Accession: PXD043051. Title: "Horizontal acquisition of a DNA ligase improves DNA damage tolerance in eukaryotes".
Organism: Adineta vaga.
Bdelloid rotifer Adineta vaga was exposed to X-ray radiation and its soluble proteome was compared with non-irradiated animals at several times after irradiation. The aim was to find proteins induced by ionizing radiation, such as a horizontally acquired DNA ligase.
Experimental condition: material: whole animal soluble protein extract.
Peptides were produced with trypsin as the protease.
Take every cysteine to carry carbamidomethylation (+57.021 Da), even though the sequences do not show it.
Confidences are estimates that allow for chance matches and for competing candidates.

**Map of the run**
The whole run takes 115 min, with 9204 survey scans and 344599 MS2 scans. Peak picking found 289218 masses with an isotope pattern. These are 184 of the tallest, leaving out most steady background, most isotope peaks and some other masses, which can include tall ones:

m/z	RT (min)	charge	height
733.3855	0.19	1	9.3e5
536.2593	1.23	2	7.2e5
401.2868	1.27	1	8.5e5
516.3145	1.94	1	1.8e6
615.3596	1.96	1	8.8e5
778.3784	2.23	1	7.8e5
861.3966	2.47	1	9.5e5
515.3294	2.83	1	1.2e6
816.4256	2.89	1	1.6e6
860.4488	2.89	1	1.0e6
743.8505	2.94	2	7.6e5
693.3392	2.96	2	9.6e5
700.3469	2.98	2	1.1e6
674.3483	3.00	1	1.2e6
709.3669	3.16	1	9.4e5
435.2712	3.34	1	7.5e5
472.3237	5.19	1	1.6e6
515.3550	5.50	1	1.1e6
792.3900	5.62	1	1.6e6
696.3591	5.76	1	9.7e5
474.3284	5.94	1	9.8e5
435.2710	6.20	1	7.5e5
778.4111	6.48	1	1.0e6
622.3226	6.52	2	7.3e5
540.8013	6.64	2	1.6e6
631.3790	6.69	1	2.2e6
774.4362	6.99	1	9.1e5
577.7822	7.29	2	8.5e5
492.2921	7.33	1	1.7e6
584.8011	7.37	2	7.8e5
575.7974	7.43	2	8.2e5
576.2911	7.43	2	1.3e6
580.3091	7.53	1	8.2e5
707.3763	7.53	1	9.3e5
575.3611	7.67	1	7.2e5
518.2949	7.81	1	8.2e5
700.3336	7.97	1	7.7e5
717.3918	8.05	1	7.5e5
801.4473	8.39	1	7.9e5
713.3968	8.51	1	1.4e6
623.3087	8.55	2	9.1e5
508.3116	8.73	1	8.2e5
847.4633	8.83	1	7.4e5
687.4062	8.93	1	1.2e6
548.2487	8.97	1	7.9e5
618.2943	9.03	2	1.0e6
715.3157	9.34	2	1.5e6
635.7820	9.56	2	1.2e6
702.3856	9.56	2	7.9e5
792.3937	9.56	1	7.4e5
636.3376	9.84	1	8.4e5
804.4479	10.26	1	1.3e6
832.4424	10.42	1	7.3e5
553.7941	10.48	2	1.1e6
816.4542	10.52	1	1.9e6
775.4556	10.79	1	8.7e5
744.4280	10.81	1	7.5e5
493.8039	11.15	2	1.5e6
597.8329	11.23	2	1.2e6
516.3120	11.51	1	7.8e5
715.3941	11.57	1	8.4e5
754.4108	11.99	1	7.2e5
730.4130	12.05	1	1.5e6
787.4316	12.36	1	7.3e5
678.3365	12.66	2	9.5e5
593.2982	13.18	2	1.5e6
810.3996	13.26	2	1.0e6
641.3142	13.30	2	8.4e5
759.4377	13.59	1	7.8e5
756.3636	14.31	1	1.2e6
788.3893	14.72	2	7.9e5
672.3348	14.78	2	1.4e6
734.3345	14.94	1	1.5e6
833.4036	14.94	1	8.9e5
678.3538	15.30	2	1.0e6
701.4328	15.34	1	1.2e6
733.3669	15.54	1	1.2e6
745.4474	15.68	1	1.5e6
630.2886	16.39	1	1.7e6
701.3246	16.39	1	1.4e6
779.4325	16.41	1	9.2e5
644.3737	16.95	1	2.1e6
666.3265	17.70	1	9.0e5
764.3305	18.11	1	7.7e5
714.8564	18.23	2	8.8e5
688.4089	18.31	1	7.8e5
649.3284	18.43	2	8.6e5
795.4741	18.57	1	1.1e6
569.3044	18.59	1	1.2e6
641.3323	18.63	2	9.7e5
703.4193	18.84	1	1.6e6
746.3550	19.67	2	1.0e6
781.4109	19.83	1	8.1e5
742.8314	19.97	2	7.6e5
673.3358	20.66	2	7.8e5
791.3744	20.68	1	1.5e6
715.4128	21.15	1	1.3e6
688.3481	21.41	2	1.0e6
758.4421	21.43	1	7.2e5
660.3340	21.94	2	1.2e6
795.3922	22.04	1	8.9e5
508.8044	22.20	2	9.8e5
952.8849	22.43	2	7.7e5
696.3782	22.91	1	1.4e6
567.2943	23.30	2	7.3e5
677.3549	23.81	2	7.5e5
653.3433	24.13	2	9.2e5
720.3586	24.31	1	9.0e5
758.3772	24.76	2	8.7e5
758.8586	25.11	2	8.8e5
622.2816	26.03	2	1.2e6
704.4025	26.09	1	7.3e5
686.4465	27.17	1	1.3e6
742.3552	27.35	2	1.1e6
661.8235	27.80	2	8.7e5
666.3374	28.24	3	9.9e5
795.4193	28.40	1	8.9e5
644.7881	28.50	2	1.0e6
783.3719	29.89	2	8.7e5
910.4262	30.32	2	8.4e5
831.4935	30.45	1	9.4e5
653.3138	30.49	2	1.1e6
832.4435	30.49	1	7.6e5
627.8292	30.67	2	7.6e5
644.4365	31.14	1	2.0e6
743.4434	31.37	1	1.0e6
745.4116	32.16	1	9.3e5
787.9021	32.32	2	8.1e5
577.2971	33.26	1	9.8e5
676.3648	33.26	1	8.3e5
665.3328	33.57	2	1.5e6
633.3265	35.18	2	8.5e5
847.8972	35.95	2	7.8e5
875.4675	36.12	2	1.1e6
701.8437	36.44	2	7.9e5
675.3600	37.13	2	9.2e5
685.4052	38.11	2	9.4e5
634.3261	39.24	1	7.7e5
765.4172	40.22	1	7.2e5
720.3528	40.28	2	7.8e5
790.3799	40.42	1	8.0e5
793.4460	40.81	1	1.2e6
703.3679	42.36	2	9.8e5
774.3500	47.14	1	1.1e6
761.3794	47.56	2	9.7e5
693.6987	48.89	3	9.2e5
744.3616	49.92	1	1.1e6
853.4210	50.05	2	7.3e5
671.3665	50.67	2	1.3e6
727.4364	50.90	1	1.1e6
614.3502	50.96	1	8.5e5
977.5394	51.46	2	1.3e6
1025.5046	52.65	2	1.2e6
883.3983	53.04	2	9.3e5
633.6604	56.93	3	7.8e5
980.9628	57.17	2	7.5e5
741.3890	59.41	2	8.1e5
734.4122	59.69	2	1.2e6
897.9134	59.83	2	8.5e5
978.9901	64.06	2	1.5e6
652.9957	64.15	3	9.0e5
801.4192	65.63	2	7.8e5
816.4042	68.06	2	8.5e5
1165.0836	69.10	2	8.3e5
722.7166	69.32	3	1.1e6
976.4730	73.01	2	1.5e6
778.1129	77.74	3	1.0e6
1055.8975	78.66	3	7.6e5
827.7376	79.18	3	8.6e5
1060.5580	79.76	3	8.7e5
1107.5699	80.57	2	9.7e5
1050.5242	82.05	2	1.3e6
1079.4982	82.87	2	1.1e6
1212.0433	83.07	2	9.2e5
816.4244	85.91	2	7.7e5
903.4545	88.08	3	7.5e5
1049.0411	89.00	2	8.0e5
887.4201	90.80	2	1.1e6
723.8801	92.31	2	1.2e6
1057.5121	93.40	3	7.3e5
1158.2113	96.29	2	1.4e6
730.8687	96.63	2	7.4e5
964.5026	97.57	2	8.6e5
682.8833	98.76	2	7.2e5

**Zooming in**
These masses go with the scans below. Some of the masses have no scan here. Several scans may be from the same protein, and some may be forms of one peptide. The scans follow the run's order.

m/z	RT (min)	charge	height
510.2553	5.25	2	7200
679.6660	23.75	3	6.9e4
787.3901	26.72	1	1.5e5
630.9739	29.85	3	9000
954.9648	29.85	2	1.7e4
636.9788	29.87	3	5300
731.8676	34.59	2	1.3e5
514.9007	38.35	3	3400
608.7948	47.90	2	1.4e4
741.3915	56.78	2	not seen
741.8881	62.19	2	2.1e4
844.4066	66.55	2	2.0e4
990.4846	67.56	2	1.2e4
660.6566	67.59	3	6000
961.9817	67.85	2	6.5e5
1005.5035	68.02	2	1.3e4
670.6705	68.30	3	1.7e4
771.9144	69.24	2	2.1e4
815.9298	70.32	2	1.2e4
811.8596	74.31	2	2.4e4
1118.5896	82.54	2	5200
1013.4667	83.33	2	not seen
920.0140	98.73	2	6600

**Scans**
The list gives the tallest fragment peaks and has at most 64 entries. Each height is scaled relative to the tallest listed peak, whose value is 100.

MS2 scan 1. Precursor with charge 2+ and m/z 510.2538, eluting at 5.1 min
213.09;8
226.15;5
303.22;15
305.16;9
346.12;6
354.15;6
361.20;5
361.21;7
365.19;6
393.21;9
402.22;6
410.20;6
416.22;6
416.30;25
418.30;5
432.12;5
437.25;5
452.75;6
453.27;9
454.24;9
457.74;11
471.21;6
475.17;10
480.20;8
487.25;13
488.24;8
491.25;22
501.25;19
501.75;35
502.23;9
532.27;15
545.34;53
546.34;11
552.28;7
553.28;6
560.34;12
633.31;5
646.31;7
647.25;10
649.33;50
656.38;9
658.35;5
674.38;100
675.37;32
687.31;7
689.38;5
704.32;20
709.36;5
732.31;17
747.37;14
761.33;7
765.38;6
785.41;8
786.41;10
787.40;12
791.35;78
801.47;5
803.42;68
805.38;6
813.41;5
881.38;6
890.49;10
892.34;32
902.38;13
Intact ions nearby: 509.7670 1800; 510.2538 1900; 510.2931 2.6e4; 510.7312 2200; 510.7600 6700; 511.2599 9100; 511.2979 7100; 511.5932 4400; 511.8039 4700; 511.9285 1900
Proposed sequence: DTEEEIKR [99%]
Source protein: Clathrin light chain (BJG266_LOCUS47000, A0A816FRY0, Adineta steineri)
Assigned peaks: 303.22: y2, 346.12: b3, 393.21: y6-H2O++, 402.22: y6++, 416.30: y3, 452.75: y7++, 475.17: b4, 501.25: precursor-H2O++, 501.75: precursor-NH3++, 545.34: y4, 656.38: y5-H2O, 674.38: y5, 785.41: y6-H2O, 786.41: y6-NH3, 803.42: y6

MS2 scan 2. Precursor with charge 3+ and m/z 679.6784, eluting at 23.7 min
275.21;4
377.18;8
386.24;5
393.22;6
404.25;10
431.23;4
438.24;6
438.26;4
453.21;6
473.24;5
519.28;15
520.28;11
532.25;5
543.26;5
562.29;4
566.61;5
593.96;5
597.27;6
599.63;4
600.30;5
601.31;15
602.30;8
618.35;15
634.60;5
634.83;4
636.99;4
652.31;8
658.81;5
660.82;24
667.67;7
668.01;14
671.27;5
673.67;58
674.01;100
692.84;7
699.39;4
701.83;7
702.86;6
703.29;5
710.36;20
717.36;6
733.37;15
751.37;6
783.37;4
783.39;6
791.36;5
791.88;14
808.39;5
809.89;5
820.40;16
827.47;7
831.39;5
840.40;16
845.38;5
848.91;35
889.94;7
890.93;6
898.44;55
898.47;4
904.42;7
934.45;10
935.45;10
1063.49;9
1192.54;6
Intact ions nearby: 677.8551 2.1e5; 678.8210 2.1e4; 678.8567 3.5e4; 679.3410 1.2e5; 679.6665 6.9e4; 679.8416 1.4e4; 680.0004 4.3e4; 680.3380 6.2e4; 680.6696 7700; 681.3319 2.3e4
Proposed sequence: QVVQYVKEENSDVDEKK [99%]
Source protein: 3'(2'),5'-bisphosphate nucleotidase (EDS130_LOCUS18290, A0A814LM65, Adineta ricciae)
Assigned peaks: 275.21: y2, 386.24: y3-H2O, 404.25: y3, 438.24: b4-NH3, 519.28: y4, 520.28: internal-YVKE, 532.25: y9++, 601.31: b5-NH3, 618.35: y5, 636.99: y16+++, 652.31: y11-NH3++, 660.82: y11++, 673.67: precursor-H2O+++, 674.01: precursor-NH3+++, 699.39: b6-H2O, 701.83: b12-NH3++, 733.37: y6, 783.37: y13-NH3++, 791.88: y13++, 808.39: b14-H2O++, 820.40: y7, 827.47: b7-H2O, 934.45: y8, 935.45: y8 isotope, 1063.49: y9, 1192.54: y10

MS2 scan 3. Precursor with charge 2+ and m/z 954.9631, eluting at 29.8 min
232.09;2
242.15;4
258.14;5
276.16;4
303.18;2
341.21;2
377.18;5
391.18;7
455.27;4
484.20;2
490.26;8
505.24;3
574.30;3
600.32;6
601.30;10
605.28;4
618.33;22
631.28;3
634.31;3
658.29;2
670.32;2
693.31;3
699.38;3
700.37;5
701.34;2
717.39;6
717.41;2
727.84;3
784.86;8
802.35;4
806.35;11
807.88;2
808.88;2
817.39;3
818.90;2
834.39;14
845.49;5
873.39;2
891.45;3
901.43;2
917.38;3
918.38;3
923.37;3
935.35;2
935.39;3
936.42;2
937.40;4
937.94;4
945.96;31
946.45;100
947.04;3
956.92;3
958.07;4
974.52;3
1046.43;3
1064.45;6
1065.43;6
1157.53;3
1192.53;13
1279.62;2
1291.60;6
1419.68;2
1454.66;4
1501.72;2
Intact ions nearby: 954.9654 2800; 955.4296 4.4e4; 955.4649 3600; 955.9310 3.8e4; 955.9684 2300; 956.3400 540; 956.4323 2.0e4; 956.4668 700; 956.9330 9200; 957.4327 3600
Compared with scan 2, this peptide measures about 128.10 Da lighter. Shifted by that mass: that scan's y3 to 276.16 (y2 here), y4 to 391.18 (y3 here), y5 to 490.26 (y4 here), y6 to 605.28 (y5 here), y8 to 806.35 (y7 here).
Proposed sequence: QVVQYVKEENSDVDEK [99%]
Source protein: 3'(2'),5'-bisphosphate nucleotidase (EDS130_LOCUS18290, A0A814LM65, Adineta ricciae)
Assigned peaks: 258.14: y2-H2O, 276.16: y2, 391.18: y3, 455.27: b4, 490.26: y4, 600.32: b5-H2O, 601.30: b5-NH3, 605.28: y5, 618.33: b5, 699.38: b6-H2O, 700.37: b6-NH3, 701.34: b12-H2O++, 717.39: b6, 727.84: y12++, 806.35: y7, 808.88: b14-NH3++, 817.39: b14++, 845.49: b7, 873.39: b15-NH3++, 917.38: y8-H2O, 918.38: y8-NH3, 935.39: y8, 945.96: precursor-H2O++, 946.45: precursor-NH3++, 974.52: b8, 1046.43: y9-H2O, 1064.45: y9, 1192.53: y10, 1291.60: y11, 1419.68: b12, 1454.66: y12, 1501.72: b13-NH3

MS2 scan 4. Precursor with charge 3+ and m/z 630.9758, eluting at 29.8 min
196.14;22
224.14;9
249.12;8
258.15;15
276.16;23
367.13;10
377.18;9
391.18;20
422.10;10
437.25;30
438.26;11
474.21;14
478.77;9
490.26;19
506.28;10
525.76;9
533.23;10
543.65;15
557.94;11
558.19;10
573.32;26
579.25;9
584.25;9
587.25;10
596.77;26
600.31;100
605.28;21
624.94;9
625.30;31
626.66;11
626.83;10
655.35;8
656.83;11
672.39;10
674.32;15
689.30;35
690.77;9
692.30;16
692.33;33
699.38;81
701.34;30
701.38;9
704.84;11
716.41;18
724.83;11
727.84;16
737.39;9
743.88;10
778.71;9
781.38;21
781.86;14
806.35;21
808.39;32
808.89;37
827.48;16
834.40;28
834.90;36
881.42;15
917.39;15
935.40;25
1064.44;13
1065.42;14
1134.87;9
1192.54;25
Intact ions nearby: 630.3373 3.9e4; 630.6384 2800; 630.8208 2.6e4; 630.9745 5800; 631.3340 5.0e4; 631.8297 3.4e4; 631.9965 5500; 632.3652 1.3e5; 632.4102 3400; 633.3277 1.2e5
Proposed sequence: unidentified

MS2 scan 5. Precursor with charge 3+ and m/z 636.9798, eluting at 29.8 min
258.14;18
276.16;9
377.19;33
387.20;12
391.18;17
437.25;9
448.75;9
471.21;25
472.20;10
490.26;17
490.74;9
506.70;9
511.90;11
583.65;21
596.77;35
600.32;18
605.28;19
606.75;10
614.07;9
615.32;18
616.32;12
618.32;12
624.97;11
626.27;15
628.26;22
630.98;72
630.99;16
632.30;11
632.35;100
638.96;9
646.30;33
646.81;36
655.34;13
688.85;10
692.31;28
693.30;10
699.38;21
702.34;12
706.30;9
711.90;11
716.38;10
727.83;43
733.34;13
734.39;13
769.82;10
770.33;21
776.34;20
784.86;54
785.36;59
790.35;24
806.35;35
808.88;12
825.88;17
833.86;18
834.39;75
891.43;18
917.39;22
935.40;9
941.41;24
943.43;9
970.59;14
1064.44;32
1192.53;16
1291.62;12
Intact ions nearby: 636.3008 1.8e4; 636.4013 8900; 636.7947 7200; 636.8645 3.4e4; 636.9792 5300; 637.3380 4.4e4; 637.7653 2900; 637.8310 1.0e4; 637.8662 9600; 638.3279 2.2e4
The same neutral mass as scan 3, in a different charge state and at about the same time. Recurring here: scan 3's y4, y5, y7, y8, y9, y10, y11 and y12++.
Proposed sequence: QVVQYVKEENSDVDEK [99%]
Source protein: 3'(2'),5'-bisphosphate nucleotidase (EDS130_LOCUS18290, A0A814LM65, Adineta ricciae)
Assigned peaks: 258.14: y2-H2O, 276.16: y2, 391.18: y3, 437.25: b4-H2O, 490.26: y4, 596.77: y10++, 600.32: b5-H2O, 605.28: y5, 618.32: b5, 630.98: precursor-H2O+++, 646.30: y11++, 646.81: y11++ isotope, 692.31: y6, 699.38: b6-H2O, 727.83: y12++, 806.35: y7, 808.88: b14-NH3++, 917.39: y8-H2O, 935.40: y8, 1064.44: y9, 1192.53: y10, 1291.62: y11

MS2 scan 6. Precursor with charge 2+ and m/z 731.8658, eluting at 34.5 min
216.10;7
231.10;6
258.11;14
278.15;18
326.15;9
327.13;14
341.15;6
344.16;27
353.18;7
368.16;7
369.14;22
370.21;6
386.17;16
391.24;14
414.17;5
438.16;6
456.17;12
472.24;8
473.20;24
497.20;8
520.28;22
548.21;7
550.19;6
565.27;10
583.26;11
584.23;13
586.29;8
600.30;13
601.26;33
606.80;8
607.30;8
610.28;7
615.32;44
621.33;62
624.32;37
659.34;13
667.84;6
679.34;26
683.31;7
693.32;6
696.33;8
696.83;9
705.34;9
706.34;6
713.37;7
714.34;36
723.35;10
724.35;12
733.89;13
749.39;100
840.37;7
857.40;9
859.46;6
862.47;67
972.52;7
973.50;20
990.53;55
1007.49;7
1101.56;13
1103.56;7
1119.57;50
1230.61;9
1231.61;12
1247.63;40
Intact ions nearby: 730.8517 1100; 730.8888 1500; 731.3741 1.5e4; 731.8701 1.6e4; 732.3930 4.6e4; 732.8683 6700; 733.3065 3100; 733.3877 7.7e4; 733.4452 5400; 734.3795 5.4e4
Proposed sequence: SQQEQIQTEIMK [99%]
Source protein: a variant or close relative of Cathepsin B-like cysteine proteinase (XAT740_LOCUS57542, A0A816FR37, Adineta ricciae)
Assigned peaks: 216.10: b2, 258.11: internal-QE, 278.15: y2, 326.15: b3-H2O, 327.13: b3-NH3, 344.16: b3, 370.21: internal-QIQ, 386.17: internal-QQE, 391.24: y3, 456.17: b4-NH3, 472.24: internal-IQTE, 473.20: b4, 520.28: y4, 584.23: b5-NH3, 601.26: b5, 615.32: y10-H2O++, 621.33: y5, 624.32: y10++, 679.34: y11-H2O++, 696.33: b6-H2O, 714.34: b6, 723.35: precursor-NH3++, 749.39: y6, 862.47: y7, 972.52: y8-H2O, 973.50: y8-NH3, 990.53: y8, 1101.56: y9-H2O, 1119.57: y9, 1230.61: y10-NH3, 1231.61: y10-NH3 isotope, 1247.63: y10

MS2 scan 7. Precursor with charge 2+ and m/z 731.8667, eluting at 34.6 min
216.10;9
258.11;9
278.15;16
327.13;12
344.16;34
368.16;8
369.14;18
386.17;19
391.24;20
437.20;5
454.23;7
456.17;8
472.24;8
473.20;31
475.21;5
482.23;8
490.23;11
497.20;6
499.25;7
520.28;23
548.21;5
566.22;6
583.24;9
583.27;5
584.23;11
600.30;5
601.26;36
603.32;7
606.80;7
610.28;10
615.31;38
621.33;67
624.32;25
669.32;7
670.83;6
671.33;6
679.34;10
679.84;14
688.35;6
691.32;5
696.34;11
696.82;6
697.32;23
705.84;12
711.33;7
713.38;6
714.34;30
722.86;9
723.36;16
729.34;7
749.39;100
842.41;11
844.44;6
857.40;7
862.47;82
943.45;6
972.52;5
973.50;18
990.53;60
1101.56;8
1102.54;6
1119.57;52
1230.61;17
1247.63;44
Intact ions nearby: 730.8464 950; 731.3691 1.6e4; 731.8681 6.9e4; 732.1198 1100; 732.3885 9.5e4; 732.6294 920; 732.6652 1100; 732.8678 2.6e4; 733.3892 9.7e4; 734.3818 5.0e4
Same precursor as scan 6 and at about the same time. The peaks in common include scan 6's y4, y5, y6, y7, y8, y9, y10 and y10++.
Proposed sequence: SQQEQIQTEIMK [99%]
Source protein: a variant or close relative of Cathepsin B-like cysteine proteinase (XAT740_LOCUS57542, A0A816FR37, Adineta ricciae)
Assigned peaks: 216.10: b2, 258.11: internal-QE, 278.15: y2, 327.13: b3-NH3, 344.16: b3, 368.16: internal-QQE-H2O, 386.17: internal-QQE, 391.24: y3, 456.17: b4-NH3, 472.24: internal-IQTE, 473.20: b4, 499.25: internal-QEQI, 520.28: y4, 583.24: b5-H2O, 584.23: b5-NH3, 601.26: b5, 603.32: y5-H2O, 615.31: y10-H2O++, 621.33: y5, 624.32: y10++, 679.34: y11-H2O++, 679.84: y11-NH3++, 688.35: y11++, 696.34: b6-H2O, 697.32: b6-NH3, 714.34: b6, 722.86: precursor-H2O++, 723.36: precursor-NH3++, 749.39: y6, 862.47: y7, 943.45: b8, 972.52: y8-H2O, 973.50: y8-NH3, 990.53: y8, 1101.56: y9-H2O, 1102.54: y9-NH3, 1119.57: y9, 1230.61: y10-NH3, 1247.63: y10

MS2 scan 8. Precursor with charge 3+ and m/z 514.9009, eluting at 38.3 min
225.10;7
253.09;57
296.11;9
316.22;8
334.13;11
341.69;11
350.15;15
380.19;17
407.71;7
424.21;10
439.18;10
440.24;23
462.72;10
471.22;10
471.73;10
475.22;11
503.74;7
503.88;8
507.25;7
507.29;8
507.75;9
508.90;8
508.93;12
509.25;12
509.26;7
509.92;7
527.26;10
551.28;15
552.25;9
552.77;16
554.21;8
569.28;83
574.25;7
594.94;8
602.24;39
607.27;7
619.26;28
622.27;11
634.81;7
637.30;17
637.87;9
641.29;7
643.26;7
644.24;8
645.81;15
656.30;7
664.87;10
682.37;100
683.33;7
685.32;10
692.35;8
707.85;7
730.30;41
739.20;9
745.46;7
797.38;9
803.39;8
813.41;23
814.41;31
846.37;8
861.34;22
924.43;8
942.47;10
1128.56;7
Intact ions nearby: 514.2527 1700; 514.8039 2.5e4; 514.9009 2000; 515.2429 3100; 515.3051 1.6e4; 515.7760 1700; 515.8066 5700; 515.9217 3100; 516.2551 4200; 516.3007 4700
Proposed sequence: DHWYQMLEHQR [99%]
Source protein: C2 domain-containing protein (BJG266_LOCUS10874, A0A814A966, Adineta steineri)
Assigned peaks: 225.10: a2, 253.09: b2, 341.69: y5++, 350.15: internal-WY, 380.19: internal-LEH, 439.18: b3, 440.24: y3, 462.72: y7-NH3++, 508.90: precursor-H2O+++, 551.28: y4-H2O, 552.25: y4-NH3, 552.77: y8++, 569.28: y4, 602.24: b4, 637.30: y9-NH3++, 645.81: y9++, 682.37: y5, 730.30: b5, 813.41: y6, 861.34: b6, 924.43: y7-NH3

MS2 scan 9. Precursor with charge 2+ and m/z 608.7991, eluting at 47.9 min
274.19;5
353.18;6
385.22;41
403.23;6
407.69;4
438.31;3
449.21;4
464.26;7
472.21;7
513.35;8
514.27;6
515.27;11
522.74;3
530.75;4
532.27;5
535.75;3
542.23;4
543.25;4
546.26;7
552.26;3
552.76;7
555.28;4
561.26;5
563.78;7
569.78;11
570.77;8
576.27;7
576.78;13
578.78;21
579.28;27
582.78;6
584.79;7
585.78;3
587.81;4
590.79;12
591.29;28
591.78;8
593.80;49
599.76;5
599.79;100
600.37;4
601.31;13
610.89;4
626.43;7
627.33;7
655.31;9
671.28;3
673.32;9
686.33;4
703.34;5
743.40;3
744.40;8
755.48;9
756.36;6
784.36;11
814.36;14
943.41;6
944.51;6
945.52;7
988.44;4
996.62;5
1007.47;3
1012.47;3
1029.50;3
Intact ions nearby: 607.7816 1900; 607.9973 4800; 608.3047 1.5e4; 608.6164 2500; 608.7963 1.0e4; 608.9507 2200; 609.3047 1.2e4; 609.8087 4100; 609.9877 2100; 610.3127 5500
Proposed sequence: unidentified

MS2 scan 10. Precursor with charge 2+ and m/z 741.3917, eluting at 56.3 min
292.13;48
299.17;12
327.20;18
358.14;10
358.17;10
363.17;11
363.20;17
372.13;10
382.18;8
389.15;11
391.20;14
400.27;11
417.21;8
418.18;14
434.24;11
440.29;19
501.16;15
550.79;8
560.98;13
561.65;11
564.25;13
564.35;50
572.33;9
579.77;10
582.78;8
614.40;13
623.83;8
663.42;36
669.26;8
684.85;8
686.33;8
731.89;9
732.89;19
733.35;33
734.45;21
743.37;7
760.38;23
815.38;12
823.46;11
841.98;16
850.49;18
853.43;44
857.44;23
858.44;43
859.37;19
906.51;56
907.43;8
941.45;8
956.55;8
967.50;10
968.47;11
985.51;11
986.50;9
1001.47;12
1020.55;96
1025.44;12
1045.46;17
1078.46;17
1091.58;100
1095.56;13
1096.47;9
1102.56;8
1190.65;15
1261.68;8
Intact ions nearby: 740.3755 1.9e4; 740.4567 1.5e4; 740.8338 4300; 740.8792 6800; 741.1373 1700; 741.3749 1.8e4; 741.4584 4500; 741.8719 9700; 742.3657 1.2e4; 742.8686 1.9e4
Proposed sequence: YGAVANGDAVLYLR [99%]
Source protein: 3'(2'),5'-bisphosphate nucleotidase (EDS130_LOCUS18290, A0A814LM65, Adineta ricciae)
Assigned peaks: 292.13: b3, 299.17: internal-GAVA, 363.20: a4, 391.20: b4, 434.24: y3-NH3, 564.35: y4, 663.42: y5, 734.45: y6, 906.51: y8, 1020.55: y9, 1091.58: y10, 1190.65: y11, 1261.68: y12

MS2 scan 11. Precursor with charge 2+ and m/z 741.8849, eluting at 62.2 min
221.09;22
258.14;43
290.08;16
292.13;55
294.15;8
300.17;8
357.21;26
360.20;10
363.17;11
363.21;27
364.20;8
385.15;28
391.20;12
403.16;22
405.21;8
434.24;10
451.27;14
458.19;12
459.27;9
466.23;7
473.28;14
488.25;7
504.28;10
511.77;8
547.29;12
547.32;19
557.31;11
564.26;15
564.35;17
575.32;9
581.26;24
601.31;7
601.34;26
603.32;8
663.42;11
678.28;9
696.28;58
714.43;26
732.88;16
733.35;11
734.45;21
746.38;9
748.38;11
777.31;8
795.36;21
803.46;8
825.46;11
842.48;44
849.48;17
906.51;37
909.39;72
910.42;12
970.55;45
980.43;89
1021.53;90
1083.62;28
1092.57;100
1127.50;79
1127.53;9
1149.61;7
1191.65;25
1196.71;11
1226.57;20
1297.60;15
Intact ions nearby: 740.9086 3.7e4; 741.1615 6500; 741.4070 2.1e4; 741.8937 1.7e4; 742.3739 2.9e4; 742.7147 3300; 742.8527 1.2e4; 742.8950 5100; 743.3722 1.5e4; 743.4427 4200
Against scan 10, the neutral mass is about 0.99 Da heavier. The peaks in common include that scan's b3, b4, y4, y5, y6 and y8. Shifted by that mass: that scan's y9 to 1021.53, y10 to 1092.57, y11 to 1191.65.
Proposed sequence: YGAVAN[Deamidated]GDAVLYLR [99%]
Source protein: 3'(2'),5'-bisphosphate nucleotidase (EDS130_LOCUS18290, A0A814LM65, Adineta ricciae)
Assigned peaks: 221.09: b2, 292.13: b3, 363.21: a4, 391.20: b4, 434.24: y3-NH3, 451.27: y3, 547.32: y4-NH3, 564.35: y4, 663.42: y5, 732.88: precursor-H2O++, 734.45: y6, 849.48: y7, 906.51: y8, 1021.53: y9, 1092.57: y10, 1191.65: y11

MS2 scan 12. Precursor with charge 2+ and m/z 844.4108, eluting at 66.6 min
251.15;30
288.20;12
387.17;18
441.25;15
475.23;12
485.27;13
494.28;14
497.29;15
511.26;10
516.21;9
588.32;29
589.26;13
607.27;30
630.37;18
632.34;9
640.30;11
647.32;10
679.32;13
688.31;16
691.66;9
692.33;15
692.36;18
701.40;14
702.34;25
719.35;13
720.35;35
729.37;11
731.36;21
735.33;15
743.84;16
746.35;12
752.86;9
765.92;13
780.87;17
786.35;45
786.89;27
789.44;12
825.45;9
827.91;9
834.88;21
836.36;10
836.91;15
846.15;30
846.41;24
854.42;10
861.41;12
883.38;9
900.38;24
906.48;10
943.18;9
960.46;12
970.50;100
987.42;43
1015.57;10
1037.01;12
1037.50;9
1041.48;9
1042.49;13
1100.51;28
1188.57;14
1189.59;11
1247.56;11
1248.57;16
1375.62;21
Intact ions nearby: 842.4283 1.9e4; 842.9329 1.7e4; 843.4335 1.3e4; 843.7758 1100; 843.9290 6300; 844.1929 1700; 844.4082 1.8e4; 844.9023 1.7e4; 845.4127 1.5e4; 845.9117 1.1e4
Proposed sequence: IAQQFLSNADDYFR [90%]
Source protein: Biogenesis of lysosome-related organelles complex 1 subunit 2 (XAT740_LOCUS14647, A0A814IU57, Adineta ricciae)
Assigned peaks: 441.25: b4, 588.32: b5, 679.32: y11-H2O++, 688.31: y11++, 701.40: b6, 743.84: y12-NH3++, 786.35: y6, 900.38: y7, 987.42: y8, 1100.51: y9, 1247.56: y10, 1248.57: y10 isotope, 1375.62: y11

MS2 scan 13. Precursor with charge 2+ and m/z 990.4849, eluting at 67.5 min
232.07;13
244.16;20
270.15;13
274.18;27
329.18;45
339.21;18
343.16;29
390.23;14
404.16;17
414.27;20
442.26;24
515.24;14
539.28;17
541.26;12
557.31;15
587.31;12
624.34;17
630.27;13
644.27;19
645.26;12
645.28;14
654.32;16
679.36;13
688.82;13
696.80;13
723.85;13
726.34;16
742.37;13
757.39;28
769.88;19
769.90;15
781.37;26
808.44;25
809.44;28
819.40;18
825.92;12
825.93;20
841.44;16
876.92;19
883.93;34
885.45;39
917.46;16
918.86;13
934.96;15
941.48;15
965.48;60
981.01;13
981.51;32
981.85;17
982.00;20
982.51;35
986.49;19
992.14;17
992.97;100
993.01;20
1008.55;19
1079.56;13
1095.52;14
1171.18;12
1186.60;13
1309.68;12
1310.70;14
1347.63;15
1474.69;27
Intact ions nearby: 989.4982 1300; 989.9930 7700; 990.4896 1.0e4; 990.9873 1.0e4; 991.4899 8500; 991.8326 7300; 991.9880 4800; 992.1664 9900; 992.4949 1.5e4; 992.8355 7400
Proposed sequence: LNDWDKITSLCEFNPK [65%]; else INDWDKITSLCEFNPK [25%]
I/L variants: identical fragment masses.
Source protein: Clathrin light chain (BJG266_LOCUS47000, A0A816FRY0, Adineta steineri)
Assigned peaks under the best match: 244.16: y2, 343.16: b3, 644.27: b5, 819.40: y13++, 876.92: y14++, 885.45: b7, 986.49: b8, 1095.52: y9, 1186.60: b10

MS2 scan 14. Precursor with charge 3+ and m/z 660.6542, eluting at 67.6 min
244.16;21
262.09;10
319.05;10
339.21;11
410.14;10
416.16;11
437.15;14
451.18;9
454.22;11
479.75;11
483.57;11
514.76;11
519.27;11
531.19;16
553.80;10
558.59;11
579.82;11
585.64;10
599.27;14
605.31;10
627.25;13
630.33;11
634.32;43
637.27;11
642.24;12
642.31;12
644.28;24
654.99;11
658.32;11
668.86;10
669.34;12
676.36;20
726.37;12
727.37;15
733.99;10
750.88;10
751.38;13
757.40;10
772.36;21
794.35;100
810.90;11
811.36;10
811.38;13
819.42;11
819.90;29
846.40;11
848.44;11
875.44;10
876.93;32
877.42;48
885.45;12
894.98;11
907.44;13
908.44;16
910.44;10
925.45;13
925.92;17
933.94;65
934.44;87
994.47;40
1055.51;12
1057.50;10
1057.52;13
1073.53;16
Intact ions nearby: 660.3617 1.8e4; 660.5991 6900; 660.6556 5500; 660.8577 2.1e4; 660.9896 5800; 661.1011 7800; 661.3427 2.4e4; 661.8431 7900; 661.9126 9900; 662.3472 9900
Proposed sequence: LNDWDKITSLCEFNPK [70%]; else INDWDKITSLCEFNPK [30%]
I/L variants: identical fragment masses.
Source protein: Clathrin light chain (BJG266_LOCUS47000, A0A816FRY0, Adineta steineri)
Assigned peaks under the best match: 244.16: y2, 416.16: internal-NDW, 437.15: internal-CEF, 454.22: y7++, 531.19: internal-NDWD, 627.25: b5-NH3, 634.32: y5, 644.28: b5, 654.99: precursor-NH3+++, 668.86: y11++, 726.37: y12++, 772.36: b6, 794.35: y6, 810.90: y13-NH3++, 819.42: y13++, 876.93: y14++, 877.42: y14++ isotope, 885.45: b7, 907.44: y7, 908.44: b15-H2O++, 925.45: y15-NH3++, 933.94: y15++, 934.44: y15++ isotope, 994.47: y8, 1055.51: b9-H2O, 1073.53: b9

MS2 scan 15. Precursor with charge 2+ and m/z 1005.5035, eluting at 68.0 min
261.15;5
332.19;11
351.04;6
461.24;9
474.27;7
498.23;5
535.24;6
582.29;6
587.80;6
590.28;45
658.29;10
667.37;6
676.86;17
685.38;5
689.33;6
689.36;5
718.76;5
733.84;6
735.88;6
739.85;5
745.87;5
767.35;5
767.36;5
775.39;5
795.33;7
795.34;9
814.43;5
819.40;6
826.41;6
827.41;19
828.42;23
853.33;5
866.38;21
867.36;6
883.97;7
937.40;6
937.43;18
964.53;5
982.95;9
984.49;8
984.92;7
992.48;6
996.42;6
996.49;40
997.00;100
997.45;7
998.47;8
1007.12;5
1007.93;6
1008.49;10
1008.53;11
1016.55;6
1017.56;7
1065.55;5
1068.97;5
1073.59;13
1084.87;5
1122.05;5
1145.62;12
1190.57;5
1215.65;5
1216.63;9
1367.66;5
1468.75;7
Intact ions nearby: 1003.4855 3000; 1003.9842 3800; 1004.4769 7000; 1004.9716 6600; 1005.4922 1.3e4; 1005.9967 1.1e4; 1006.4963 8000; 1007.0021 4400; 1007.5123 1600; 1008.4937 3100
Proposed sequence: ENIWDHAAGTIIVEEAGGK [99%]
Source protein: 3'(2'),5'-bisphosphate nucleotidase (EDS130_LOCUS18290, A0A814LM65, Adineta ricciae)
Assigned peaks: 261.15: y3, 332.19: y4, 461.24: y5, 590.28: y6, 658.29: b5, 676.86: y14++, 689.36: y7, 767.35: a6, 775.39: b14++, 795.34: b6, 827.41: y16++, 866.38: b7, 883.97: y17++, 937.43: b8, 996.49: precursor-H2O++, 997.00: precursor-NH3++, 1016.55: y10, 1017.56: y10 isotope, 1073.59: y11, 1190.57: b11-H2O, 1215.65: y13

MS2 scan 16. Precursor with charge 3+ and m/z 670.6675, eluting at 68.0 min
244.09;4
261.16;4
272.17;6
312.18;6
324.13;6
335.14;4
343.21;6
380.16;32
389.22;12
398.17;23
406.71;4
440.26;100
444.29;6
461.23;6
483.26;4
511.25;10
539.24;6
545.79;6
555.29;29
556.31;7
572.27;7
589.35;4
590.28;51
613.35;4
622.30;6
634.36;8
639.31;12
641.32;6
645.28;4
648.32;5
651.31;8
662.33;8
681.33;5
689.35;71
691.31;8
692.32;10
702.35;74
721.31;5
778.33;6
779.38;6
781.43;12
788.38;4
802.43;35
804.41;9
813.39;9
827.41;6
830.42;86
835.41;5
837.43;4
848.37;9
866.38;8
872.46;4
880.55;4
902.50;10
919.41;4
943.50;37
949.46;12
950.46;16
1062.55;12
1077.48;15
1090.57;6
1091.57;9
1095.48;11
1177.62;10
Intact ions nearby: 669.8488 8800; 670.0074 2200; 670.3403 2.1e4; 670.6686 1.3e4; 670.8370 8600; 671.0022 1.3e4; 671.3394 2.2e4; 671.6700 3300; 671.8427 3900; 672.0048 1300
Same neutral mass as scan 15, at another charge and at about the same time. Recurring here: that scan's b7, y3, y5, y6, y7 and y16++.
Proposed sequence: ENIWDHAAGTIIVEEAGGK [99%]
Source protein: 3'(2'),5'-bisphosphate nucleotidase (EDS130_LOCUS18290, A0A814LM65, Adineta ricciae)
Assigned peaks: 244.09: b2, 261.16: y3, 324.13: internal-DHA, 398.17: b6++, 461.23: y5, 539.24: b10-H2O++, 572.27: y6-H2O, 590.28: y6, 689.35: y7, 702.35: b13-NH3++, 778.33: b6-NH3, 802.43: y8, 827.41: y16++, 848.37: b7-H2O, 866.38: b7, 919.41: b8-H2O, 1077.48: b10-H2O, 1095.48: b10

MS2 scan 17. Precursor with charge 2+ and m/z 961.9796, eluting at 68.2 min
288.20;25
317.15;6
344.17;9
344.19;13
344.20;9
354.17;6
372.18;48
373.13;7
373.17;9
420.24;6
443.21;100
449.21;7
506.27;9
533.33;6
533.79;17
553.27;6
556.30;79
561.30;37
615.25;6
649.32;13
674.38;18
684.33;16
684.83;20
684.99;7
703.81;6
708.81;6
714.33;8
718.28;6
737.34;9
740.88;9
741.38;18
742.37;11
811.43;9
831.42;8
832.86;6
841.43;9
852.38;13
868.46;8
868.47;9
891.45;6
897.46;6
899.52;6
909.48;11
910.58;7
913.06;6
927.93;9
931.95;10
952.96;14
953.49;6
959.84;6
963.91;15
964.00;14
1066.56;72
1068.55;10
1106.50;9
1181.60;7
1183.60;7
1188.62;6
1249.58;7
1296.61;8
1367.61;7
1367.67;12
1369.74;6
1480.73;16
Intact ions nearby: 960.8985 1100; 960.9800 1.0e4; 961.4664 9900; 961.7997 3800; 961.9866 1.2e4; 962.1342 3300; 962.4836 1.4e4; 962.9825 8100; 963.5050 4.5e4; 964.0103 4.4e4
Proposed sequence: [Acetyl]-TDIAIADDPTGHIGTDIR [99%]
Source protein: Small ribosomal subunit protein uS7 domain-containing protein (EDS130_LOCUS17331, A0A813QJB6, Adineta ricciae)
Assigned peaks: 288.20: y2, 344.19: a3, 354.17: b3-H2O, 372.18: b3, 443.21: b4, 506.27: internal-PTGHI, 533.79: y10++, 556.30: b5, 561.30: y5, 674.38: y6, 684.33: y13++, 684.83: y13++ isotope, 740.88: y14++, 742.37: b7, 811.43: y7, 868.46: y8, 952.96: precursor-H2O++, 1066.56: y10, 1181.60: y11, 1249.58: b12, 1296.61: y12, 1367.67: y13, 1480.73: y14

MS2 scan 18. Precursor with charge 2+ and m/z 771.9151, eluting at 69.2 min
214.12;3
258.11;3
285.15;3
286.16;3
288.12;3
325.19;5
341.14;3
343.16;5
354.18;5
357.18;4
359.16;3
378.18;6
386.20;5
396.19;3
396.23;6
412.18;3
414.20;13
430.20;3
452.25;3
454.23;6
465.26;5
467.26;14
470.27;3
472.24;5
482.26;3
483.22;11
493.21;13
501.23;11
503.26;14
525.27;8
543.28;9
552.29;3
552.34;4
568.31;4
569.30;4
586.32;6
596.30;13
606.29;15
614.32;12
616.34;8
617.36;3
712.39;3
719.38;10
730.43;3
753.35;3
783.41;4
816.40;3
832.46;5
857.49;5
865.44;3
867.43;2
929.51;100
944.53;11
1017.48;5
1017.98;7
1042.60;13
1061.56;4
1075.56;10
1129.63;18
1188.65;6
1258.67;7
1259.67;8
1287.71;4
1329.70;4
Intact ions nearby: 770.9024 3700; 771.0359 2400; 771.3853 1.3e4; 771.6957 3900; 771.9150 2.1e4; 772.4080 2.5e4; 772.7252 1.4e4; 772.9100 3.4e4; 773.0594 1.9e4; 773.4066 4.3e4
Proposed sequence: AAAAESLPLLLDCAK [75%]; else none of these [25%]
Assigned peaks: 214.12: b3, 285.15: b4, 288.12: internal-AES, 343.16: internal-AAAE, 359.16: internal-AAES, 378.18: y3, 386.20: a5, 396.19: b5-H2O, 414.20: b5, 465.26: y8++, 483.22: b6-H2O, 493.21: y4, 501.23: b6, 552.34: internal-PLLLD, 586.32: a7, 596.30: b7-H2O, 606.29: y5, 614.32: b7, 719.38: y6, 832.46: y7, 929.51: y8, 1042.60: y9, 1129.63: y10, 1258.67: y11, 1259.67: y11 isotope, 1329.70: y12

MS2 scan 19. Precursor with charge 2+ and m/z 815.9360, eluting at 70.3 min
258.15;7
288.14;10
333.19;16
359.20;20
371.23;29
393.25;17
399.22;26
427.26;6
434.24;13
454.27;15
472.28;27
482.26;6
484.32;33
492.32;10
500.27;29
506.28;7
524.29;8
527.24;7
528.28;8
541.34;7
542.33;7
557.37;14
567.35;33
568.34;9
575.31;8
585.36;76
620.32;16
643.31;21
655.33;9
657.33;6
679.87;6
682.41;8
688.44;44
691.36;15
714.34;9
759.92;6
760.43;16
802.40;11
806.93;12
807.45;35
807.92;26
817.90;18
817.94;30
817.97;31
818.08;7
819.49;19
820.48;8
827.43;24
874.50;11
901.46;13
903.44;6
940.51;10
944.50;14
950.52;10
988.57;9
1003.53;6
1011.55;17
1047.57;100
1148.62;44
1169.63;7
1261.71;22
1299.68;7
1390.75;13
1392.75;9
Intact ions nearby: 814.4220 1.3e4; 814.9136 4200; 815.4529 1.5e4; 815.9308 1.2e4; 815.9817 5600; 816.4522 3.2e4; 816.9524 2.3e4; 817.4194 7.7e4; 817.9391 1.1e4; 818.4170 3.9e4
Proposed sequence: LREEDALIAWTWK [99%]
Source protein: Palmitoyltransferase DHHC domain-containing protein (OKA104_LOCUS25800, A0A819JKC4, Adineta steineri)
Assigned peaks: 333.19: y2, 434.24: y3, 528.28: b4, 620.32: y4, 643.31: b5, 691.36: y5, 714.34: b6, 806.93: precursor-H2O++, 827.43: b7, 940.51: b8, 988.57: y8, 1011.55: b9
Apparently also in the isolation window: LKELTPMMPVVFVK, 2+, precursor 816.47. Ions: 371.23: b3, 393.25: y3, 484.32: b4, 492.32: y4, 585.36: b5, 682.41: b6, 688.44: y6, 944.50: b8, 950.52: y8, 1047.57: y9, 1148.62: y10, 1261.71: y11, 1390.75: y12

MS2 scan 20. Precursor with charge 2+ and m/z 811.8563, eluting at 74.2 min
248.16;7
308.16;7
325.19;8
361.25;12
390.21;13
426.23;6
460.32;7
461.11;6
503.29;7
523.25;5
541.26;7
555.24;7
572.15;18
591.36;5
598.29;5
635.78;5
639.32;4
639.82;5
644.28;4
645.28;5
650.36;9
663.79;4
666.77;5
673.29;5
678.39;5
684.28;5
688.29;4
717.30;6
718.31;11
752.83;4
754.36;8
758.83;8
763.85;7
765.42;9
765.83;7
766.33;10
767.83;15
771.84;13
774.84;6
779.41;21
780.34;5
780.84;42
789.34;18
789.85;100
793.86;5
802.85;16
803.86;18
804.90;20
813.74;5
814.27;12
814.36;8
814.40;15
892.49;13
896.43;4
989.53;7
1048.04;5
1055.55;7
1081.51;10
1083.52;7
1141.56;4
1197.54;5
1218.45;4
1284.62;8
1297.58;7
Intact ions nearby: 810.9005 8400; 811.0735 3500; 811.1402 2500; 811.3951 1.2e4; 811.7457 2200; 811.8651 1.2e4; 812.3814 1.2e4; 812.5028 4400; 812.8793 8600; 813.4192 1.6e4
Proposed sequence: unassigned
Some peaks fit a peptide that may have been co-isolated: NPITDPTMMTEMLK, 2+, precursor 811.39. Ions: 325.19: b3, 426.23: b4, 541.26: b5, 1081.51: y9, 1297.58: y11

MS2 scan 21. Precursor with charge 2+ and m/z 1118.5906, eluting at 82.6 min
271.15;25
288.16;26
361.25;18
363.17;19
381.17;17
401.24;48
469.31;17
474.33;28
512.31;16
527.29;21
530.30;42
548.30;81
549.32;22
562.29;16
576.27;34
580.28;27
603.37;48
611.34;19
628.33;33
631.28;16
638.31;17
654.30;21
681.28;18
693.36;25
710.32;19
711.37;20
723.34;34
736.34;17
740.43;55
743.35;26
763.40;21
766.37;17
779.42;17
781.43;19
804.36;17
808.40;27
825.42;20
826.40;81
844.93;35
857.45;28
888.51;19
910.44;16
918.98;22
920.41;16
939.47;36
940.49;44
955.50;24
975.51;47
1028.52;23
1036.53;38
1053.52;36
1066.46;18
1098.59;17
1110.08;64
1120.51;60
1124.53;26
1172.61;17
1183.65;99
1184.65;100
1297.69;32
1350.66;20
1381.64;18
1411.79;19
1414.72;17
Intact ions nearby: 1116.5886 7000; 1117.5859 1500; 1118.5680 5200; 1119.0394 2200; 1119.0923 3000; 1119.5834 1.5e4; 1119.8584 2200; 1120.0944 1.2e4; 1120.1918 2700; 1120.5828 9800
Proposed sequence: TSVLFYDLNPAQFHEITLK [99%]
Source protein: Uncharacterized protein (EDS130_LOCUS916, A0A815LA53, Adineta ricciae)
Assigned peaks: 288.16: b3, 361.25: y3, 401.24: b4, 474.33: y4, 530.30: b5-H2O, 548.30: b5, 603.37: y5, 693.36: b6-H2O, 710.32: internal-PAQFHE, 711.37: b6, 740.43: y6, 763.40: y13++, 808.40: b7-H2O, 826.40: b7, 844.93: y14++, 939.47: b8, 1036.53: b18-H2O++, 1053.52: b9, 1110.08: precursor-NH3++, 1183.65: y10, 1184.65: y10 isotope, 1297.69: y11

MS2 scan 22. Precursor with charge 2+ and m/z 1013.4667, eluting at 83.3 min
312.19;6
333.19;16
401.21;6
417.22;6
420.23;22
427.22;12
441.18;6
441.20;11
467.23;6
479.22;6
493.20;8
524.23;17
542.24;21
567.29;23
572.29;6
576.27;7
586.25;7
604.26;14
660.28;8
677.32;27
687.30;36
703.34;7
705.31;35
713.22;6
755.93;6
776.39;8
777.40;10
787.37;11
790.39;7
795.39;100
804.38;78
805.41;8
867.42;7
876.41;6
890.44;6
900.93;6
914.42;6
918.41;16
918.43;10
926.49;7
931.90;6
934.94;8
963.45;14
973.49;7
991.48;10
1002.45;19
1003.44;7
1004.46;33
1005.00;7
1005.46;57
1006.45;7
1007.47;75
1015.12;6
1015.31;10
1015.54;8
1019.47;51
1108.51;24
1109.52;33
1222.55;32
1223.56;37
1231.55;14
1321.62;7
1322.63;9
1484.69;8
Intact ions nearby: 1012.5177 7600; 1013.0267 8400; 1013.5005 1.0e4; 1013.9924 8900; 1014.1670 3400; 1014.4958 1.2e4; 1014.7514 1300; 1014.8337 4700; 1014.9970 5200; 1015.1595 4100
Proposed sequence: TPLDDYVNTPDPMFSWK [99%]
Source protein: Palmitoyltransferase DHHC domain-containing protein (OKA104_LOCUS25800, A0A819JKC4, Adineta steineri)
Assigned peaks: 312.19: b3, 333.19: y2, 420.23: y3, 427.22: b4, 441.18: internal-PDPM, 441.20: internal-PLDD, 493.20: internal-DDYV, 524.23: b5-H2O, 542.24: b5, 567.29: y4, 604.26: internal-PLDDY, 677.32: a6, 687.30: b6-H2O, 705.31: b6, 776.39: a7, 795.39: y6, 804.38: b7, 914.42: y15++, 918.41: b8, 991.48: a9, 1004.46: precursor-H2O++, 1007.47: y8, 1019.47: b9, 1108.51: y9, 1222.55: y10, 1223.56: y10 isotope, 1231.55: b11, 1321.62: y11, 1322.63: y11 isotope, 1484.69: y12

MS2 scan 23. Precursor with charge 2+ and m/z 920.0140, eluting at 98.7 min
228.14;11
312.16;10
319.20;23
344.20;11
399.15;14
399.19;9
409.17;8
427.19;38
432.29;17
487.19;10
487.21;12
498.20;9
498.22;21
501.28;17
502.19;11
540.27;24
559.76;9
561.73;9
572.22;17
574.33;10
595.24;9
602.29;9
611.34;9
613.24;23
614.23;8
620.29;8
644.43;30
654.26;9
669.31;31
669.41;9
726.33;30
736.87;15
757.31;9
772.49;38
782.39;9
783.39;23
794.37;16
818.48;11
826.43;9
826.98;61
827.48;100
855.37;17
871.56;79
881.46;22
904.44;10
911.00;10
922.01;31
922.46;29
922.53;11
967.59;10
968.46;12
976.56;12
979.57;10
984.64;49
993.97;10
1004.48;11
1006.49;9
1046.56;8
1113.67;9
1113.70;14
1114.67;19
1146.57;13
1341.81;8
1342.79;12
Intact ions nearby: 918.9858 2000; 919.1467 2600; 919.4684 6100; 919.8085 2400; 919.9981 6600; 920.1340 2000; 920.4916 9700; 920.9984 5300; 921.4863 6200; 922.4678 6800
Proposed sequence: DAPDVDLEIVQLVLATK [99%]
Source protein: Macro domain-containing protein (EDS130_LOCUS5695, A0A813TXS7, Adineta ricciae)
Assigned peaks: 319.20: y3, 399.15: b4, 432.29: y4, 498.22: b5, 540.27: internal-PDVDL, 595.24: b6-H2O, 613.24: b6, 644.43: y6, 669.31: internal-PDVDLE, 726.33: b7, 772.49: y7, 818.48: y15-NH3++, 826.98: y15++, 827.48: y15++ isotope, 855.37: b8, 871.56: y8, 911.00: precursor-H2O++, 968.46: b9, 984.64: y9, 1113.70: y10, 1341.81: y12

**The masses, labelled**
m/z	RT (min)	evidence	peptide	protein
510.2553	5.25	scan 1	DTEEEIKR	Clathrin light chain (A0A816FRY0)
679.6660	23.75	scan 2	QVVQYVKEENSDVDEKK	3'(2'),5'-bisphosphate nucleotidase (A0A814LM65)
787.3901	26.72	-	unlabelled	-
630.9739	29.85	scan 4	unlabelled	-
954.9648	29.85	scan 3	QVVQYVKEENSDVDEK	3'(2'),5'-bisphosphate nucleotidase (A0A814LM65)
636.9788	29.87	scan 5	QVVQYVKEENSDVDEK	3'(2'),5'-bisphosphate nucleotidase (A0A814LM65)
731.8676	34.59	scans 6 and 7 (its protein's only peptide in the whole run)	SQQEQIQTEIMK	a variant or close relative of Cathepsin B-like cysteine proteinase (A0A816FR37) (rests on one peptide)
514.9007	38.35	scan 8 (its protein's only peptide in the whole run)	DHWYQMLEHQR	C2 domain-containing protein (A0A814A966) (rests on one peptide)
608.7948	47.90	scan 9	unlabelled	-
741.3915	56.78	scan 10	YGAVANGDAVLYLR	3'(2'),5'-bisphosphate nucleotidase (A0A814LM65)
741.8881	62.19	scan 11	YGAVAN[Deamidated]GDAVLYLR	3'(2'),5'-bisphosphate nucleotidase (A0A814LM65)
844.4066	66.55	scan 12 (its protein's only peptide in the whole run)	IAQQFLSNADDYFR	Biogenesis of lysosome-related organelles complex 1 subunit 2 (A0A814IU57) (rests on one peptide)
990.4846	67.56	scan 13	LNDWDKITSLCEFNPK (I or L uncertain)	Clathrin light chain (A0A816FRY0)
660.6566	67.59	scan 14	LNDWDKITSLCEFNPK (I or L uncertain)	Clathrin light chain (A0A816FRY0)
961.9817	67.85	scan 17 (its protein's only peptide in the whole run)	[Acetyl]-TDIAIADDPTGHIGTDIR	Small ribosomal subunit protein uS7 domain-containing protein (A0A813QJB6) (rests on one peptide)
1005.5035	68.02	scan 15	ENIWDHAAGTIIVEEAGGK	3'(2'),5'-bisphosphate nucleotidase (A0A814LM65)
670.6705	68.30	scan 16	ENIWDHAAGTIIVEEAGGK	3'(2'),5'-bisphosphate nucleotidase (A0A814LM65)
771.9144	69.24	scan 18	AAAAESLPLLLDCAK (uncertain)	-
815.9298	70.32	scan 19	LREEDALIAWTWK	Palmitoyltransferase DHHC domain-containing protein (A0A819JKC4)
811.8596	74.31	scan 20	unlabelled	-
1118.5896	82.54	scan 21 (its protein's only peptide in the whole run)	TSVLFYDLNPAQFHEITLK	Uncharacterized protein (A0A815LA53) (rests on one peptide)
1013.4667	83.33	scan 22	TPLDDYVNTPDPMFSWK	Palmitoyltransferase DHHC domain-containing protein (A0A819JKC4)
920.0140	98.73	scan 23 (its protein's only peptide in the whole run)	DAPDVDLEIVQLVLATK	Macro domain-containing protein (A0A813TXS7) (rests on one peptide)

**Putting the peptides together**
- Scans 1, 13 and 14: 2 peptides of Clathrin light chain (BJG266_LOCUS47000, A0A816FRY0, Adineta steineri). These scans cover residues 122-129 and 184-199 of its 225 residues.
- Scans 2, 3, 5, 10, 11, 15 and 16: 4 peptides of 3'(2'),5'-bisphosphate nucleotidase (EDS130_LOCUS18290, A0A814LM65, Adineta ricciae). These scans cover residues 84-100, 237-250 and 261-279 of its 319 residues.
- Scans 19 and 22: 2 peptides of Palmitoyltransferase DHHC domain-containing protein (OKA104_LOCUS25800, A0A819JKC4, Adineta steineri). These scans cover residues 22-38 and 140-152 of its 1240 residues.